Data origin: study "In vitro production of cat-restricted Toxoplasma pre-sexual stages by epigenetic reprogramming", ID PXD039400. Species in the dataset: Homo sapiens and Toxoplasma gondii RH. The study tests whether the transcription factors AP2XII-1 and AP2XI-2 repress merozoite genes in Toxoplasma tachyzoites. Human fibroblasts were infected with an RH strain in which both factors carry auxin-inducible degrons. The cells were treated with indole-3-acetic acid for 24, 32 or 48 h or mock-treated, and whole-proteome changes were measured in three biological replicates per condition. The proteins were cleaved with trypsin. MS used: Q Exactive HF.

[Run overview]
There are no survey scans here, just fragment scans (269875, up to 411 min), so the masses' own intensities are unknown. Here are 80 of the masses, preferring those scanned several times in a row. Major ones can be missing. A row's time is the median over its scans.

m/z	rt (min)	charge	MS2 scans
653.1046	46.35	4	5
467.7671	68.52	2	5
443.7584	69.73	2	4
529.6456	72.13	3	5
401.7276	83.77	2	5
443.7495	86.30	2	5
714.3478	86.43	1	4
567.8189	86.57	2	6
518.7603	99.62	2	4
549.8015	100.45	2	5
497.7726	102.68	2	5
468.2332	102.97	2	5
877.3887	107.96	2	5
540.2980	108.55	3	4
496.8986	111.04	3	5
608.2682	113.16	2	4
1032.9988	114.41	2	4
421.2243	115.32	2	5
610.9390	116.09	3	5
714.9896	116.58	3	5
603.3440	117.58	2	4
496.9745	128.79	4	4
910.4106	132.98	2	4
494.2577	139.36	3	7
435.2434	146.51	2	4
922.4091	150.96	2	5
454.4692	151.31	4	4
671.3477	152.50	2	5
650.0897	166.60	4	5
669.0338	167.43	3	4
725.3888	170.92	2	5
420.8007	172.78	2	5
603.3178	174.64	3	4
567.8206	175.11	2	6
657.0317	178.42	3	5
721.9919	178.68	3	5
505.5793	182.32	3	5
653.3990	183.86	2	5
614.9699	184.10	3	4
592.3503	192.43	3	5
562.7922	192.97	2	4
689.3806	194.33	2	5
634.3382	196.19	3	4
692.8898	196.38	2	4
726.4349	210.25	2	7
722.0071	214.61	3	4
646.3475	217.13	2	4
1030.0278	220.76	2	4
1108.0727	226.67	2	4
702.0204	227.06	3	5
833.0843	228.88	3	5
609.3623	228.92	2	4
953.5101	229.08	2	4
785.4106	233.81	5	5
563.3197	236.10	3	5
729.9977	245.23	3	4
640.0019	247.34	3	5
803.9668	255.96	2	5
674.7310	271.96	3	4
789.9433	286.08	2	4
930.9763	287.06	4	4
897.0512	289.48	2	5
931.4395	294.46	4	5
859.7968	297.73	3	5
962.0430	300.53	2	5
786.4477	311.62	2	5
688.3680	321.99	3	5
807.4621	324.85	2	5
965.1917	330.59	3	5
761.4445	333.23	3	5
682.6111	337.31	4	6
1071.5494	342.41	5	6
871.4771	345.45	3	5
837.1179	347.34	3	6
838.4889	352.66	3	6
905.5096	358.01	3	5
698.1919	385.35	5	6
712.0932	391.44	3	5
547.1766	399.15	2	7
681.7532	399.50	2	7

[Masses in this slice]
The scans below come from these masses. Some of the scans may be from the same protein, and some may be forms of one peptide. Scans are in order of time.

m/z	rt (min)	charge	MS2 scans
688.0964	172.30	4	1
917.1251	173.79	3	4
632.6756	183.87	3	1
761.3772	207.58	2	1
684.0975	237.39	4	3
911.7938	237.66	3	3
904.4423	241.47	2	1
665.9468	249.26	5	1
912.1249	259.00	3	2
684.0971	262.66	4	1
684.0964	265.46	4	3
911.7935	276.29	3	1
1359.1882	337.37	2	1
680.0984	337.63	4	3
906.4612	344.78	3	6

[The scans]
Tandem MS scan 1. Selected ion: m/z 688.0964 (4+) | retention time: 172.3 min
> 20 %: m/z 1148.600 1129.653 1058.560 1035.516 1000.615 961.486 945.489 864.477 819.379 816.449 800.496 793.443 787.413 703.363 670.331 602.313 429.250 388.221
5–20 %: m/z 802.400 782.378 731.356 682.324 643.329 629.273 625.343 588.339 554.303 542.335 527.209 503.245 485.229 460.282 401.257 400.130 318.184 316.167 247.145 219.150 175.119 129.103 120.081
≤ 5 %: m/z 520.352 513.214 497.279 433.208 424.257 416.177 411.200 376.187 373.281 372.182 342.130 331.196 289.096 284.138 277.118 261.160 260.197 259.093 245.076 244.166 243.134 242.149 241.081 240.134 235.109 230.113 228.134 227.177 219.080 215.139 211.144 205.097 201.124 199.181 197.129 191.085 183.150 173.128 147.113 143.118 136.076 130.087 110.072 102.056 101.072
First choice: FGIVEGLM[Oxidation]TTVHAM[Oxidation]TANQLTVDGPSK - good
From: Glyceraldehyde-3-phosphate dehydrogenase (TGVEG_289690, A0A125YJ41, Toxoplasma gondii)
Ions assigned: 703.363 [y7] | 816.449 [y8] | 1058.560 [y10] | 602.313 [y6] | 388.221 [y4] | 503.245 [y5] | 120.081 [immonium F] | 318.184 [b3] | 485.229 [y5-H2O] | 129.103 [y1-H2O] | 147.113 [y1] | 331.196 [y3] | 102.056 [immonium E] | 130.087 [y1-NH3] | 205.097 [b2] | 110.072 [immonium H] | 101.072 [immonium Q]

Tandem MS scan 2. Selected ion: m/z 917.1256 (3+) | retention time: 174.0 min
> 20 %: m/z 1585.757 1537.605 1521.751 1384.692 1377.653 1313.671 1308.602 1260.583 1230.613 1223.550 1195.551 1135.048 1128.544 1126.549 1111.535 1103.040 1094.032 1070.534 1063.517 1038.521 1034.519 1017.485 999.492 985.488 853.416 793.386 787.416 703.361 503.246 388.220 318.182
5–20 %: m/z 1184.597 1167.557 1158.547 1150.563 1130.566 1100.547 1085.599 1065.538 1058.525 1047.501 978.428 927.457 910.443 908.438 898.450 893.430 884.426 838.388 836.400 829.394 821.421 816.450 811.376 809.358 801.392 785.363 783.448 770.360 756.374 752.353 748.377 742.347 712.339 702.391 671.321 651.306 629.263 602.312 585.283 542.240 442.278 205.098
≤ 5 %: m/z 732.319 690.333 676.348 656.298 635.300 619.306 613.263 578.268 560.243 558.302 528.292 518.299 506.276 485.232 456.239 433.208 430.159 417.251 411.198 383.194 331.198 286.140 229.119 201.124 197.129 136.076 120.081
Same neutral mass as scan 1, in a different charge state, but 2 min later. The peaks in common include scan 1's b2, b3, y3, y4, y5, y6, y7 and y8.
First choice: FGIVEGLM[Oxidation]TTVHAM[Oxidation]TANQLTVDGPSK - firm
From: Glyceraldehyde-3-phosphate dehydrogenase (TGVEG_289690, A0A125YJ41, Toxoplasma gondii)
Ions assigned: 1585.757 [y15] | 388.220 [y4] | 985.488 [y19-CH4SO 2+] | 793.386 [y15 2+] | 1017.485 [y19 2+] | 703.361 [y7] | 503.246 [y5] | 1230.613 [y12] | 1094.032 [y21-NH3 2+] | 1313.671 [y13-CH4SO] | 1377.653 [y13] | 318.182 [b3] | 1158.547 [y22-NH3 2+] | 884.426 [y17-H2O 2+] | 816.450 [y8] | 602.312 [y6] | 1065.538 [b10] | 893.430 [y17 2+] | 1047.501 [b10-H2O] | 205.098 [b2] | 585.283 [y6-NH3] | 331.198 [y3] | 120.081 [immonium F] | 286.140 [int. VEG] | 417.251 [b4] | 485.232 [y5-H2O] | 528.292 [b5-H2O]

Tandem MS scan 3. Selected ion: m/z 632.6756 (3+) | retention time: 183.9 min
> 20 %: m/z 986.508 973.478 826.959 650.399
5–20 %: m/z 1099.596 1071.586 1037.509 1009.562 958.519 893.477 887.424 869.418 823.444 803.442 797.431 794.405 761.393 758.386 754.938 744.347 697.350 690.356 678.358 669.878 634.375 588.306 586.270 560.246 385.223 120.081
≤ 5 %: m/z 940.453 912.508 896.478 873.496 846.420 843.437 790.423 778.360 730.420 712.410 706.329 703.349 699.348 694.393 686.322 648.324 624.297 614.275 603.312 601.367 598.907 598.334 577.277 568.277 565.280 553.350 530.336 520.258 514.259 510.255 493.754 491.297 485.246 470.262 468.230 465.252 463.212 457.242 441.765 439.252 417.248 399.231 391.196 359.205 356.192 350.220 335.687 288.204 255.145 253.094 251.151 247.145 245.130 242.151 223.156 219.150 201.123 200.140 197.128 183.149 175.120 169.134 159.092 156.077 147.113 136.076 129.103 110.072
First choice: IVHDKFGIVEGLMTTVH - firm
From: Glyceraldehyde-3-phosphate dehydrogenase (TGVEG_289690, A0A125YJ41, Toxoplasma gondii)
Ions assigned: 986.508 [y9] | 797.431 [b7] | 1099.596 [y10] | 758.386 [y7] | 887.424 [y8] | 120.081 [immonium F] | 869.418 [y8-H2O] | 893.477 [b8-NH3] | 457.242 [y4] | 156.077 [y1] | 110.072 [immonium H] | 598.334 [b11 2+] | 356.192 [y3] | 255.145 [y2] | 465.252 [b4] | 350.220 [b3] | 493.754 [y9 2+]

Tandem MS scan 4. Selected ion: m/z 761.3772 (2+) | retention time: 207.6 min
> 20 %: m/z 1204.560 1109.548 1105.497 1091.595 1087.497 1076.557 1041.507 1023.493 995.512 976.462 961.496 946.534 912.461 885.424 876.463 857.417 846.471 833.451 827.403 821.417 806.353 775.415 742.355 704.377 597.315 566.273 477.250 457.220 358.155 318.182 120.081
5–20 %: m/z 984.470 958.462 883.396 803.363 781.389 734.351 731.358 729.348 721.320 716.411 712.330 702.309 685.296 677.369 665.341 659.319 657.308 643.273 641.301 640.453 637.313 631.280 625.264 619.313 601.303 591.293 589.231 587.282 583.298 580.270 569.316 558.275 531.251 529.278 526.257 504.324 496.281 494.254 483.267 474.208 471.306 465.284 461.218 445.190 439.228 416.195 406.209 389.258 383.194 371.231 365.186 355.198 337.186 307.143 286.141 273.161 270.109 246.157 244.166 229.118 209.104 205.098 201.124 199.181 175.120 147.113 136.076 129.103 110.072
First choice: FGIVEGLM[Oxidation]TTVHAM - firm
From: Glyceraldehyde-3-phosphate dehydrogenase (TGVEG_289690, A0A125YJ41, Toxoplasma gondii)
Ions assigned: 1105.497 [y10] | 976.462 [y9] | 912.461 [y9-CH4SO] | 1087.497 [y10-H2O] | 1041.507 [y10-CH4SO] | 358.155 [y3] | 1204.560 [y11] | 318.182 [b3] | 806.353 [y7] | 120.081 [immonium F] | 457.220 [y4] | 742.355 [y7-CH4SO] | 958.462 [y9-H2O] | 205.098 [b2] | 558.275 [y5] | 641.301 [y6-H2O] | 659.319 [y6] | 110.072 [immonium H] | 439.228 [int. TTVH] | 286.141 [int. VEG]

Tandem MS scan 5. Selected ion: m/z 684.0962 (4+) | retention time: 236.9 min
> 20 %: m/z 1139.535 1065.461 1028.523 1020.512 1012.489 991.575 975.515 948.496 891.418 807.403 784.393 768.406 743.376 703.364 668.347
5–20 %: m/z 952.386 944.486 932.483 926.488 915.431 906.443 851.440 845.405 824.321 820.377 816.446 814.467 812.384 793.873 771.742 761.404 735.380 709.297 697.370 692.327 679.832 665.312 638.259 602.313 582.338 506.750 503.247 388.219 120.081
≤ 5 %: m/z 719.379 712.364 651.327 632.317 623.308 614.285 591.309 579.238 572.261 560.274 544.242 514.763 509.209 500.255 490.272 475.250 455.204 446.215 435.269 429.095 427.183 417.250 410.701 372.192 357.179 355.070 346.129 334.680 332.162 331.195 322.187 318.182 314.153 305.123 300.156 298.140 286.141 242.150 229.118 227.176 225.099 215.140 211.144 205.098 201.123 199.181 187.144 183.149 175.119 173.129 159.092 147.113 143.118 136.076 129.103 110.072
Compared with scan 2, this peptide measures about 16.00 Da lighter. Recurring here: scan 2's b3, b4, y3, y4, y5, y6, y7 and y8.
First choice: FGIVEGLM[Oxidation]TTVHAMTANQLTVDGPSK - fair; else FGIVEGLMTTVHAM[Oxidation]TANQLTVDGPSK - speculative
The doubt is over which residue is modified.
From: Glyceraldehyde-3-phosphate dehydrogenase (TGVEG_289690, A0A125YJ41, Toxoplasma gondii)
Ions assigned, assuming the first: 703.364 [y7] | 743.376 [b14-H2O 2+] | 816.446 [y8] | 602.313 [y6] | 388.219 [y4] | 679.832 [parent-NH3 4+] | 503.247 [y5] | 926.488 [y9-H2O] | 120.081 [immonium F] | 651.327 [b12 2+] | 318.182 [b3] | 331.195 [y3] | 110.072 [immonium H] | 129.103 [y1-H2O] | 417.250 [b4] | 147.113 [y1] | 205.098 [b2]
Likely co-fragmented peptide: RSFVTTDVNPFYDAFIR (3+, m/z 683.35): 175.119 [y1] | 435.269 [y3] | 807.403 [b7] | 1020.512 [b9] | 1028.523 [y8]

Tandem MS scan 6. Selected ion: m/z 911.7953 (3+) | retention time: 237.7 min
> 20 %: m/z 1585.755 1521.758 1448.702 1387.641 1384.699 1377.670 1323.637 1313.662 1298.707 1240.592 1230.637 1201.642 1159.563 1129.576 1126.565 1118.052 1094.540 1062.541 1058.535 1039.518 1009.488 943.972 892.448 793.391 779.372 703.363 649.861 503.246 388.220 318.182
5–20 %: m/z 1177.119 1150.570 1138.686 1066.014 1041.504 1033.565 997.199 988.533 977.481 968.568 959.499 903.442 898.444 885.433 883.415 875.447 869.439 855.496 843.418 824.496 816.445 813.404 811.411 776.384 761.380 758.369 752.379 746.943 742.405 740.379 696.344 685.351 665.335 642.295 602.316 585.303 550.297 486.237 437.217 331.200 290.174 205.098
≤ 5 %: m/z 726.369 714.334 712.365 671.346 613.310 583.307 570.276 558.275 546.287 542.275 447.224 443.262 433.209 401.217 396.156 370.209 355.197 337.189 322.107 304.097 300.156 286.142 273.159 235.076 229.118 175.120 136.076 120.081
Against scan 2, this peptide measures about 15.99 Da lighter. Shared peaks include scan 2's y5, y6, y7, y8, y12, y13, y15 and y15 2+. Moved by the same mass, divided by the ion's charge: that scan's y19 2+ to 1009.488.
First choice: FGIVEGLMTTVHAM[Oxidation]TANQLTVDGPSK - firm
From: Glyceraldehyde-3-phosphate dehydrogenase (TGVEG_289690, A0A125YJ41, Toxoplasma gondii)
Ions assigned: 1521.758 [y15-CH4SO] | 1585.755 [y15] | 1094.540 [y21 2+] | 793.391 [y15 2+] | 388.220 [y4] | 1062.541 [y21-CH4SO 2+] | 1009.488 [y19 2+] | 1448.702 [y14] | 703.363 [y7] | 1129.576 [y11] | 503.246 [y5] | 1377.670 [y13] | 1230.637 [y12] | 943.972 [y18 2+] | 318.182 [b3] | 1058.535 [y10] | 602.316 [y6] | 1066.014 [y20 2+] | 1150.570 [y22-NH3 2+] | 1041.504 [y10-NH3] | 816.445 [y8] | 331.200 [y3] | 205.098 [b2] | 585.303 [b6-H2O] | 752.379 [b14 2+] | 685.351 [y7-H2O] | 120.081 [immonium F] | 286.142 [int. VEG] | 370.209 [y4-H2O] | 447.224 [int. LMTT] | 300.156 [int. EGL] | 433.209 [int. MTTV] | 546.287 [b5]

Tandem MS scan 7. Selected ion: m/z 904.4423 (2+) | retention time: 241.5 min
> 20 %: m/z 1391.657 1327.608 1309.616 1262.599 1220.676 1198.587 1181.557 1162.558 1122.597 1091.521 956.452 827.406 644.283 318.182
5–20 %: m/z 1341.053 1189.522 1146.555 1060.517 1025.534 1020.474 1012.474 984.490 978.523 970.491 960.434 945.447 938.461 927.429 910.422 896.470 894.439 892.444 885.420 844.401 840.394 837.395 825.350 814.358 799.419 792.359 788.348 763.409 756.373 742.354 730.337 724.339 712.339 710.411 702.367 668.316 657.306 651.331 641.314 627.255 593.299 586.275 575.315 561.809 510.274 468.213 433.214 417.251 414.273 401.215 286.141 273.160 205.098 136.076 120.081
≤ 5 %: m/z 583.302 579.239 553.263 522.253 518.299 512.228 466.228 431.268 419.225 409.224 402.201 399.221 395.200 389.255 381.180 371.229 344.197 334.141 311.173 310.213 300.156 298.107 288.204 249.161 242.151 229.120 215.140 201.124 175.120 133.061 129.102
Compared with scan 4, the neutral mass is about 286.13 Da heavier. Recurring here: that scan's b2 and b3. Shifted by that mass: scan 4's y3 to 644.283 (y6 here), y5 to 844.401 (y8 here), y6 to 945.447 (y9 here), y9 to 1262.599 (y12 here).
First choice: FGIVEGLM[Oxidation]TTVHAMTAN - firm
From: Glyceraldehyde-3-phosphate dehydrogenase (TGVEG_289690, A0A125YJ41, Toxoplasma gondii)
Ions assigned: 1262.599 [y12] | 644.283 [y6] | 1198.587 [y12-CH4SO] | 318.182 [b3] | 945.447 [y9] | 844.401 [y8] | 627.255 [y6-NH3] | 205.098 [b2] | 120.081 [immonium F] | 286.141 [int. VEG] | 417.251 [b4] | 651.331 [b12 2+] | 389.255 [a4] | 300.156 [int. EGL] | 133.061 [y1]

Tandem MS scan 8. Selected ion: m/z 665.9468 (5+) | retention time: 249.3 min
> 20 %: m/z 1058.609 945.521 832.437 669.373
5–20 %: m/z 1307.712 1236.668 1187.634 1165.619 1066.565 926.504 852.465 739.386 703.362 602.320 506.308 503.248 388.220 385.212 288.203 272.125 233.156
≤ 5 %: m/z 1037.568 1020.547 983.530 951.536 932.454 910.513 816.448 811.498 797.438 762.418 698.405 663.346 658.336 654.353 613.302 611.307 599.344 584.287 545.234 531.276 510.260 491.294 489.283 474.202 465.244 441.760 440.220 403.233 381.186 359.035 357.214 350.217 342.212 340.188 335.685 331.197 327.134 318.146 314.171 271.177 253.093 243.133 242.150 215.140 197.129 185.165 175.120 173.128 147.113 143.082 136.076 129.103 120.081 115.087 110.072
First choice: IVHDKFGIVEGLM[Oxidation]TTVHAMTANQLTVDGPSK - tentative; else IVHDKFGIVEGLMTTVHAM[Oxidation]TANQLTVDGPSK - tentative
The doubt is over which residue is modified.
From: Glyceraldehyde-3-phosphate dehydrogenase (TGVEG_289690, A0A125YJ41, Toxoplasma gondii)
Ions assigned, assuming the first: 703.362 [y7] | 503.248 [y5] | 602.320 [y6] | 926.504 [y9-H2O] | 388.220 [y4] | 910.513 [b8] | 120.081 [immonium F] | 797.438 [b7] | 816.448 [y8] | 465.244 [b4] | 331.197 [y3] | 185.165 [a2] | 129.103 [y1-H2O] | 314.171 [y3-NH3] | 110.072 [immonium H] | 350.217 [b3] | 147.113 [y1]

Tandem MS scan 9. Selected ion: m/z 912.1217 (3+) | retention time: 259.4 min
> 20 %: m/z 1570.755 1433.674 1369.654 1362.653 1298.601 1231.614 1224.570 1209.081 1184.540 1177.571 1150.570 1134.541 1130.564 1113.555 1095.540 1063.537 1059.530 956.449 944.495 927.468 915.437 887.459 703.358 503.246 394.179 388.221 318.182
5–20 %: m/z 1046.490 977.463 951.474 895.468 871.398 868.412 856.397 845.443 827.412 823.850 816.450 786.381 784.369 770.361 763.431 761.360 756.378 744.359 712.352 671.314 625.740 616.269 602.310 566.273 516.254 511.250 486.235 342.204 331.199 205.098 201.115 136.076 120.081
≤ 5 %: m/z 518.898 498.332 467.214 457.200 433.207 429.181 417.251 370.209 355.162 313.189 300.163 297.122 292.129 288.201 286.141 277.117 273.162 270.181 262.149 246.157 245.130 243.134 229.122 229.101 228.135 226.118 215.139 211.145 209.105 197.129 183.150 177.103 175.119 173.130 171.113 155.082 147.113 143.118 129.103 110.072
Relative to scan 6, this peptide measures about 0.98 Da heavier. Recurring here: that scan's b2, b3, y3, y4, y5, y6, y7 and y8. Shifted by that mass: scan 6's y10 to 1059.530, y11 to 1130.564, y12 to 1231.614.
First choice: FGIVEGLM[Oxidation]TTVHAMTAN[Deamidated]QLTVDGPSK - firm
From: Glyceraldehyde-3-phosphate dehydrogenase (TGVEG_289690, A0A125YJ41, Toxoplasma gondii)
Ions assigned: 1059.530 [y10] | 1570.755 [y15] | 1362.653 [y13] | 1130.564 [y11] | 388.221 [y4] | 927.468 [y9-NH3] | 944.495 [y9] | 503.246 [y5] | 1433.674 [y14] | 1231.614 [y12] | 318.182 [b3] | 1209.081 [y23 2+] | 1150.570 [y22-H2O 2+] | 1113.555 [y11-NH3] | 703.358 [y7] | 816.450 [y8] | 602.310 [y6] | 120.081 [immonium F] | 205.098 [b2] | 331.199 [y3] | 342.204 [int. IVE] | 129.103 [y1-H2O] | 286.141 [int. VEG] | 215.139 [int. LT] | 417.251 [b4] | 147.113 [y1] | 270.181 [int. GIV] | 313.189 [y3-H2O] | 370.209 [y4-H2O] | 110.072 [immonium H] | 171.113 [int. GI] | 197.129 [int. LT-H2O] | 209.105 [int. HA] | 155.082 [int. GP] | 177.103 [a2] | 143.118 [int. GI-CO]

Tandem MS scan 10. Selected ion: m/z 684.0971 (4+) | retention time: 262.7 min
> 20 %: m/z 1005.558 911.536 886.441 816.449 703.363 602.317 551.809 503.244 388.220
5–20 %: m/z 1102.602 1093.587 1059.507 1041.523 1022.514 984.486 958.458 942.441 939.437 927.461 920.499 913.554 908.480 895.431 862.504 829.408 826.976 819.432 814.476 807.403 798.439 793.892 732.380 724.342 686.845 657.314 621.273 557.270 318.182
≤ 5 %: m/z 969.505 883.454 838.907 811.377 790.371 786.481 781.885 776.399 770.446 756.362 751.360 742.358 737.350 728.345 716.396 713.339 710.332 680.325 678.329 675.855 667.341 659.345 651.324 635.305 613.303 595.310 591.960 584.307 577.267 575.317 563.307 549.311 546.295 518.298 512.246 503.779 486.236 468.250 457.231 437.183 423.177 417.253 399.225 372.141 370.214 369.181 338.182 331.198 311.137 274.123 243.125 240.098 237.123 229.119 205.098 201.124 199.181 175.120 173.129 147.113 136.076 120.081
The same neutral mass as scan 6, at another charge, but 25 min later. A modification may sit on another residue here, which would move the fragments between the two sites. The peaks in common include that scan's b3, b5, y3, y4, y5, y6, y7 and y8.
First choice: FGIVEGLM[Oxidation]TTVHAMTANQLTVDGPSK - fair; else FGIVEGLMTTVHAM[Oxidation]TANQLTVDGPSK - speculative
The doubt is over which residue is modified.
From: Glyceraldehyde-3-phosphate dehydrogenase (TGVEG_289690, A0A125YJ41, Toxoplasma gondii)
Ions assigned, assuming the first: 703.363 [y7] | 816.449 [y8] | 886.441 [b17-H2O 2+] | 388.220 [y4] | 503.244 [y5] | 602.317 [y6] | 1041.523 [y10-NH3] | 798.439 [y8-H2O] | 318.182 [b3] | 829.408 [b16-H2O 2+] | 793.892 [b15-H2O 2+] | 686.845 [b13 2+] | 895.431 [b17 2+] | 331.198 [y3] | 651.324 [b12 2+] | 120.081 [immonium F] | 584.307 [y6-H2O] | 546.295 [b5] | 716.396 [b7] | 205.098 [b2] | 518.298 [a5] | 201.124 [int. TV] | 243.125 [y5-H2O 2+] | 417.253 [b4] | 229.119 [int. VE] | 399.225 [int. GIVE] | 147.113 [y1] | 173.129 [int. TV-CO] | 370.214 [y4-H2O] | 338.182 [int. TVH]

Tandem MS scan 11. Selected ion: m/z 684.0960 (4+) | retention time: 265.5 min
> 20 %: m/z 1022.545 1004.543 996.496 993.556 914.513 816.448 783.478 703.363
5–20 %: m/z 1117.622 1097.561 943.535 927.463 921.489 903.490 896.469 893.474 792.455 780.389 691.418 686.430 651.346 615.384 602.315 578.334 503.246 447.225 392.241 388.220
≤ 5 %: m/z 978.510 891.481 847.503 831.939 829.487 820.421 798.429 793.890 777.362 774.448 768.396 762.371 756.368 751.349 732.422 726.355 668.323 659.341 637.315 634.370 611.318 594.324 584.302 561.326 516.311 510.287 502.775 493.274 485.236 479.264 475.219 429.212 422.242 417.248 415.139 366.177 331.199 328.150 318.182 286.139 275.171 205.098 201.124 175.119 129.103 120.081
First choice: FGIVEGLM[Oxidation]TTVHAMTANQLTVDGPSK - tentative; else FGIVEGLMTTVHAM[Oxidation]TANQLTVDGPSK - tentative
The doubt is over which residue is modified.
From: Glyceraldehyde-3-phosphate dehydrogenase (TGVEG_289690, A0A125YJ41, Toxoplasma gondii)
Ions assigned, assuming the first: 703.363 [y7] | 816.448 [y8] | 503.246 [y5] | 388.220 [y4] | 602.315 [y6] | 318.182 [b3] | 793.890 [b15-H2O 2+] | 584.302 [y6-H2O] | 120.081 [immonium F] | 331.199 [y3] | 485.236 [y5-H2O] | 205.098 [b2] | 286.139 [int. VEG] | 129.103 [y1-H2O] | 417.248 [b4]
Likely co-fragmented peptide: LDHIVLTETLMPAVELVR (3+, m/z 683.72): 175.119 [y1] | 366.177 [b3] | 479.264 [b4] | 516.311 [y4] | 578.334 [b5] | 615.384 [y5] | 691.418 [b6] | 783.478 [y7] | 914.513 [y8]

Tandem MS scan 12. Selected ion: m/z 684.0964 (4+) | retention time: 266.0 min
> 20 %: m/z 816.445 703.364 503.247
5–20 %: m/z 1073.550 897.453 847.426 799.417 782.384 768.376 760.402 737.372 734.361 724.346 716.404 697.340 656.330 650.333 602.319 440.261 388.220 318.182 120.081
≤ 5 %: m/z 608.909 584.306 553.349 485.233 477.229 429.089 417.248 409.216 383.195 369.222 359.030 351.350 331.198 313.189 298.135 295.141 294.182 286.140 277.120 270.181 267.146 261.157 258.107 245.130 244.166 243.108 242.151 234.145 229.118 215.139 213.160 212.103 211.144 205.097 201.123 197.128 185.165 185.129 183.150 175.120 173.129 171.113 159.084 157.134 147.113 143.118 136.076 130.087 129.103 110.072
Same neutral mass as scan 6, in a different charge state, but 28 min later. Recurring here: that scan's b2, b3, y3, y4, y5, y6, y7 and y8.
First choice: FGIVEGLMTTVHAM[Oxidation]TANQLTVDGPSK - fair; else FGIVEGLM[Oxidation]TTVHAMTANQLTVDGPSK - speculative
The doubt is over which residue is modified.
From: Glyceraldehyde-3-phosphate dehydrogenase (TGVEG_289690, A0A125YJ41, Toxoplasma gondii)
Ions assigned, assuming the first: 703.364 [y7] | 816.445 [y8] | 503.247 [y5] | 388.220 [y4] | 602.319 [y6] | 716.404 [b7] | 799.417 [y8-NH3] | 318.182 [b3] | 120.081 [immonium F] | 584.306 [y6-H2O] | 129.103 [y1-H2O] | 201.123 [int. TV] | 229.118 [int. VE] | 485.233 [y5-H2O] | 331.198 [y3] | 286.140 [int. VEG] | 147.113 [y1] | 185.165 [int. IV-CO] | 213.160 [int. IV] | 417.248 [b4] | 205.097 [b2] | 173.129 [int. TV-CO] | 143.118 [int. GI-CO] | 110.072 [immonium H] | 215.139 [int. LT] | 313.189 [y3-H2O] | 242.151 [int. QL] | 171.113 [int. GI] | 270.181 [int. GIV] | 234.145 [y2] | 197.128 [int. LT-H2O] | 130.087 [y1-NH3] | 243.108 [int. NQ]

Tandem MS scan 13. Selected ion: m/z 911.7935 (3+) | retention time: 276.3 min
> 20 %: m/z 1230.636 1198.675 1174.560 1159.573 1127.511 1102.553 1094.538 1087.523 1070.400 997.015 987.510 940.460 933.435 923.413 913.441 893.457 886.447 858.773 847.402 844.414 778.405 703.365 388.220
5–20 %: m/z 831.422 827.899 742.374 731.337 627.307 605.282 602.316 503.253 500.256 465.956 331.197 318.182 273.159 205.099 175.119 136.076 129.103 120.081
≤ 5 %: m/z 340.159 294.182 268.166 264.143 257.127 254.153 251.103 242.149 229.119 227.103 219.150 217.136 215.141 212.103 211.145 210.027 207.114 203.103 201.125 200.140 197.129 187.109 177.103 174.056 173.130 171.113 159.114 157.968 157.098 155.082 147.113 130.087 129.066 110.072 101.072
The same precursor as scan 6, but 39 min later. Shared peaks include scan 6's b3, y3, y4, y5, y6, y7, y12 and y21 2+.
First choice: FGIVEGLMTTVHAM[Oxidation]TANQLTVDGPSK - fair; else FGIVEGLM[Oxidation]TTVHAMTANQLTVDGPSK - speculative
The doubt is over which residue is modified.
From: Glyceraldehyde-3-phosphate dehydrogenase (TGVEG_289690, A0A125YJ41, Toxoplasma gondii)
Ions assigned, assuming the first: 1094.538 [y21 2+] | 1230.636 [y12] | 388.220 [y4] | 703.365 [y7] | 893.457 [y17 2+] | 503.253 [y5] | 602.316 [y6] | 318.182 [b3] | 120.081 [immonium F] | 331.197 [y3] | 129.103 [y1-H2O] | 205.099 [b2] | 110.072 [immonium H] | 147.113 [y1] | 157.098 [y3-H2O 2+] | 130.087 [y1-NH3] | 177.103 [a2] | 101.072 [immonium Q]

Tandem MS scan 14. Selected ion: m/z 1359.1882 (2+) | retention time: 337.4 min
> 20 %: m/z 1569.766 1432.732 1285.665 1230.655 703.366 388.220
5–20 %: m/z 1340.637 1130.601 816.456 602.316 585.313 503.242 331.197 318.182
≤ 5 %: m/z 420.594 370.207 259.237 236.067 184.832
Against scan 6, the neutral mass is about 16.00 Da lighter. The peaks in common include scan 6's b3, y3, y4, y5, y6, y7, y8 and y12. Shifted by that mass: that scan's y15 to 1569.766.
First choice: FGIVEGLMTTVHAMTANQLTVDGPSK - good
From: Glyceraldehyde-3-phosphate dehydrogenase (TGVEG_289690, A0A125YJ41, Toxoplasma gondii)
Ions assigned: 1569.766 [y15] | 1432.732 [y14] | 388.220 [y4] | 1230.655 [y12] | 703.366 [y7] | 1285.665 [b12] | 503.242 [y5] | 1130.601 [b11-H2O] | 602.316 [y6] | 816.456 [y8] | 585.313 [b6-H2O] | 318.182 [b3] | 331.197 [y3] | 370.207 [y4-H2O]

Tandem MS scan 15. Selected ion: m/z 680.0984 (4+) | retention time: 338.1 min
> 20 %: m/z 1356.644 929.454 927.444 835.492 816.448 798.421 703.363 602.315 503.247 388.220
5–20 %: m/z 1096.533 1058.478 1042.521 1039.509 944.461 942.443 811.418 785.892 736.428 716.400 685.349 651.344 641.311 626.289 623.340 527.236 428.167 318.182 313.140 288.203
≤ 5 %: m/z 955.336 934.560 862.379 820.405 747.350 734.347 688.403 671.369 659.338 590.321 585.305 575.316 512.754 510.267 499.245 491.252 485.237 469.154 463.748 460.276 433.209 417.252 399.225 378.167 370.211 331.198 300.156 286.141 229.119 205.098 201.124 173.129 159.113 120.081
The same neutral mass as scan 14, at another charge. Shared peaks include scan 14's b3, y3, y4, y5, y6, y7 and y8.
First choice: FGIVEGLMTTVHAMTANQLTVDGPSK - good
From: Glyceraldehyde-3-phosphate dehydrogenase (TGVEG_289690, A0A125YJ41, Toxoplasma gondii)
Ions assigned: 703.363 [y7] | 816.448 [y8] | 503.247 [y5] | 602.315 [y6] | 388.220 [y4] | 785.892 [b15-H2O 2+] | 318.182 [b3] | 685.349 [y7-H2O] | 716.400 [b7] | 485.237 [y5-H2O] | 331.198 [y3] | 688.403 [a7] | 120.081 [immonium F] | 205.098 [b2] | 286.141 [int. VEG] | 417.252 [b4] | 399.225 [int. GIVE] | 585.305 [b6-H2O] | 370.211 [y4-H2O] | 201.124 [int. TV] | 229.119 [int. VE] | 173.129 [int. TV-CO] | 300.156 [int. EGL] | 463.748 [y9-H2O 2+]

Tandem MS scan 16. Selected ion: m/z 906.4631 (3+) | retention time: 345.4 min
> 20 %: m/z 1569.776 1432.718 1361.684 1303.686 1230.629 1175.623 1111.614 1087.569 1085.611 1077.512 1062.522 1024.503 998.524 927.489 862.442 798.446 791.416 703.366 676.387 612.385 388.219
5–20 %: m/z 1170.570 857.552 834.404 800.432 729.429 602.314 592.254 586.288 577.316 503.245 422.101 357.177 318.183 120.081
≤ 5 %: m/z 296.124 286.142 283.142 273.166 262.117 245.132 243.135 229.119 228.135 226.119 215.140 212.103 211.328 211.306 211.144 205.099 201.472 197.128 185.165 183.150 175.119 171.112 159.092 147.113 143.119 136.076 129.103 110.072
Same neutral mass as scan 15, at another charge, but 7 min later. Recurring here: scan 15's b2, b3, y4, y5, y6 and y7.
First choice: FGIVEGLMTTVHAMTANQLTVDGPSK - good
From: Glyceraldehyde-3-phosphate dehydrogenase (TGVEG_289690, A0A125YJ41, Toxoplasma gondii)
Ions assigned: 1569.776 [y15] | 1361.684 [y13] | 927.489 [y9-NH3] | 1432.718 [y14] | 1230.629 [y12] | 703.366 [y7] | 798.446 [y8-H2O] | 388.219 [y4] | 503.245 [y5] | 602.314 [y6] | 318.183 [b3] | 120.081 [immonium F] | 205.099 [b2] | 286.142 [int. VEG] | 129.103 [y1-H2O] | 147.113 [y1] | 110.072 [immonium H]

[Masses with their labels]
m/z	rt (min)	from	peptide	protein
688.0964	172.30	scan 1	FGIVEGLM[Oxidation]TTVHAM[Oxidation]TANQLTVDGPSK	Glyceraldehyde-3-phosphate dehydrogenase (A0A125YJ41)
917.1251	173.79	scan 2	FGIVEGLM[Oxidation]TTVHAM[Oxidation]TANQLTVDGPSK	Glyceraldehyde-3-phosphate dehydrogenase (A0A125YJ41)
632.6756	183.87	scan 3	IVHDKFGIVEGLMTTVH	Glyceraldehyde-3-phosphate dehydrogenase (A0A125YJ41)
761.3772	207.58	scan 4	FGIVEGLM[Oxidation]TTVHAM	Glyceraldehyde-3-phosphate dehydrogenase (A0A125YJ41)
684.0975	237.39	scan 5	FGIVEGLM[Oxidation]TTVHAMTANQLTVDGPSK (site uncertain)	Glyceraldehyde-3-phosphate dehydrogenase (A0A125YJ41)
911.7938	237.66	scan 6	FGIVEGLMTTVHAM[Oxidation]TANQLTVDGPSK	Glyceraldehyde-3-phosphate dehydrogenase (A0A125YJ41)
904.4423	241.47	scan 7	FGIVEGLM[Oxidation]TTVHAMTAN	Glyceraldehyde-3-phosphate dehydrogenase (A0A125YJ41)
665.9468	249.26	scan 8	IVHDKFGIVEGLM[Oxidation]TTVHAMTANQLTVDGPSK (site uncertain)	Glyceraldehyde-3-phosphate dehydrogenase (A0A125YJ41)
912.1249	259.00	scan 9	FGIVEGLM[Oxidation]TTVHAMTAN[Deamidated]QLTVDGPSK	Glyceraldehyde-3-phosphate dehydrogenase (A0A125YJ41)
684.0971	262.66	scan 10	FGIVEGLM[Oxidation]TTVHAMTANQLTVDGPSK (site uncertain)	Glyceraldehyde-3-phosphate dehydrogenase (A0A125YJ41)
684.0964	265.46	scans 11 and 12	FGIVEGLMTTVHAM[Oxidation]TANQLTVDGPSK (site uncertain)	Glyceraldehyde-3-phosphate dehydrogenase (A0A125YJ41)
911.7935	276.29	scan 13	FGIVEGLMTTVHAM[Oxidation]TANQLTVDGPSK (site uncertain)	Glyceraldehyde-3-phosphate dehydrogenase (A0A125YJ41)
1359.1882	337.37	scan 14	FGIVEGLMTTVHAMTANQLTVDGPSK	Glyceraldehyde-3-phosphate dehydrogenase (A0A125YJ41)
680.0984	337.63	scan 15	FGIVEGLMTTVHAMTANQLTVDGPSK	Glyceraldehyde-3-phosphate dehydrogenase (A0A125YJ41)
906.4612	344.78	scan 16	FGIVEGLMTTVHAMTANQLTVDGPSK	Glyceraldehyde-3-phosphate dehydrogenase (A0A125YJ41)

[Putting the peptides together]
- Scans 1, 2, 3, 4, 5, 6, 7, 8, 9, 10, 11, 12, 13, 14, 15 and 16: 5 peptides of Glyceraldehyde-3-phosphate dehydrogenase (TGVEG_289690, A0A125YJ41, Toxoplasma gondii). These scans cover residues 312-342 of its 489 residues.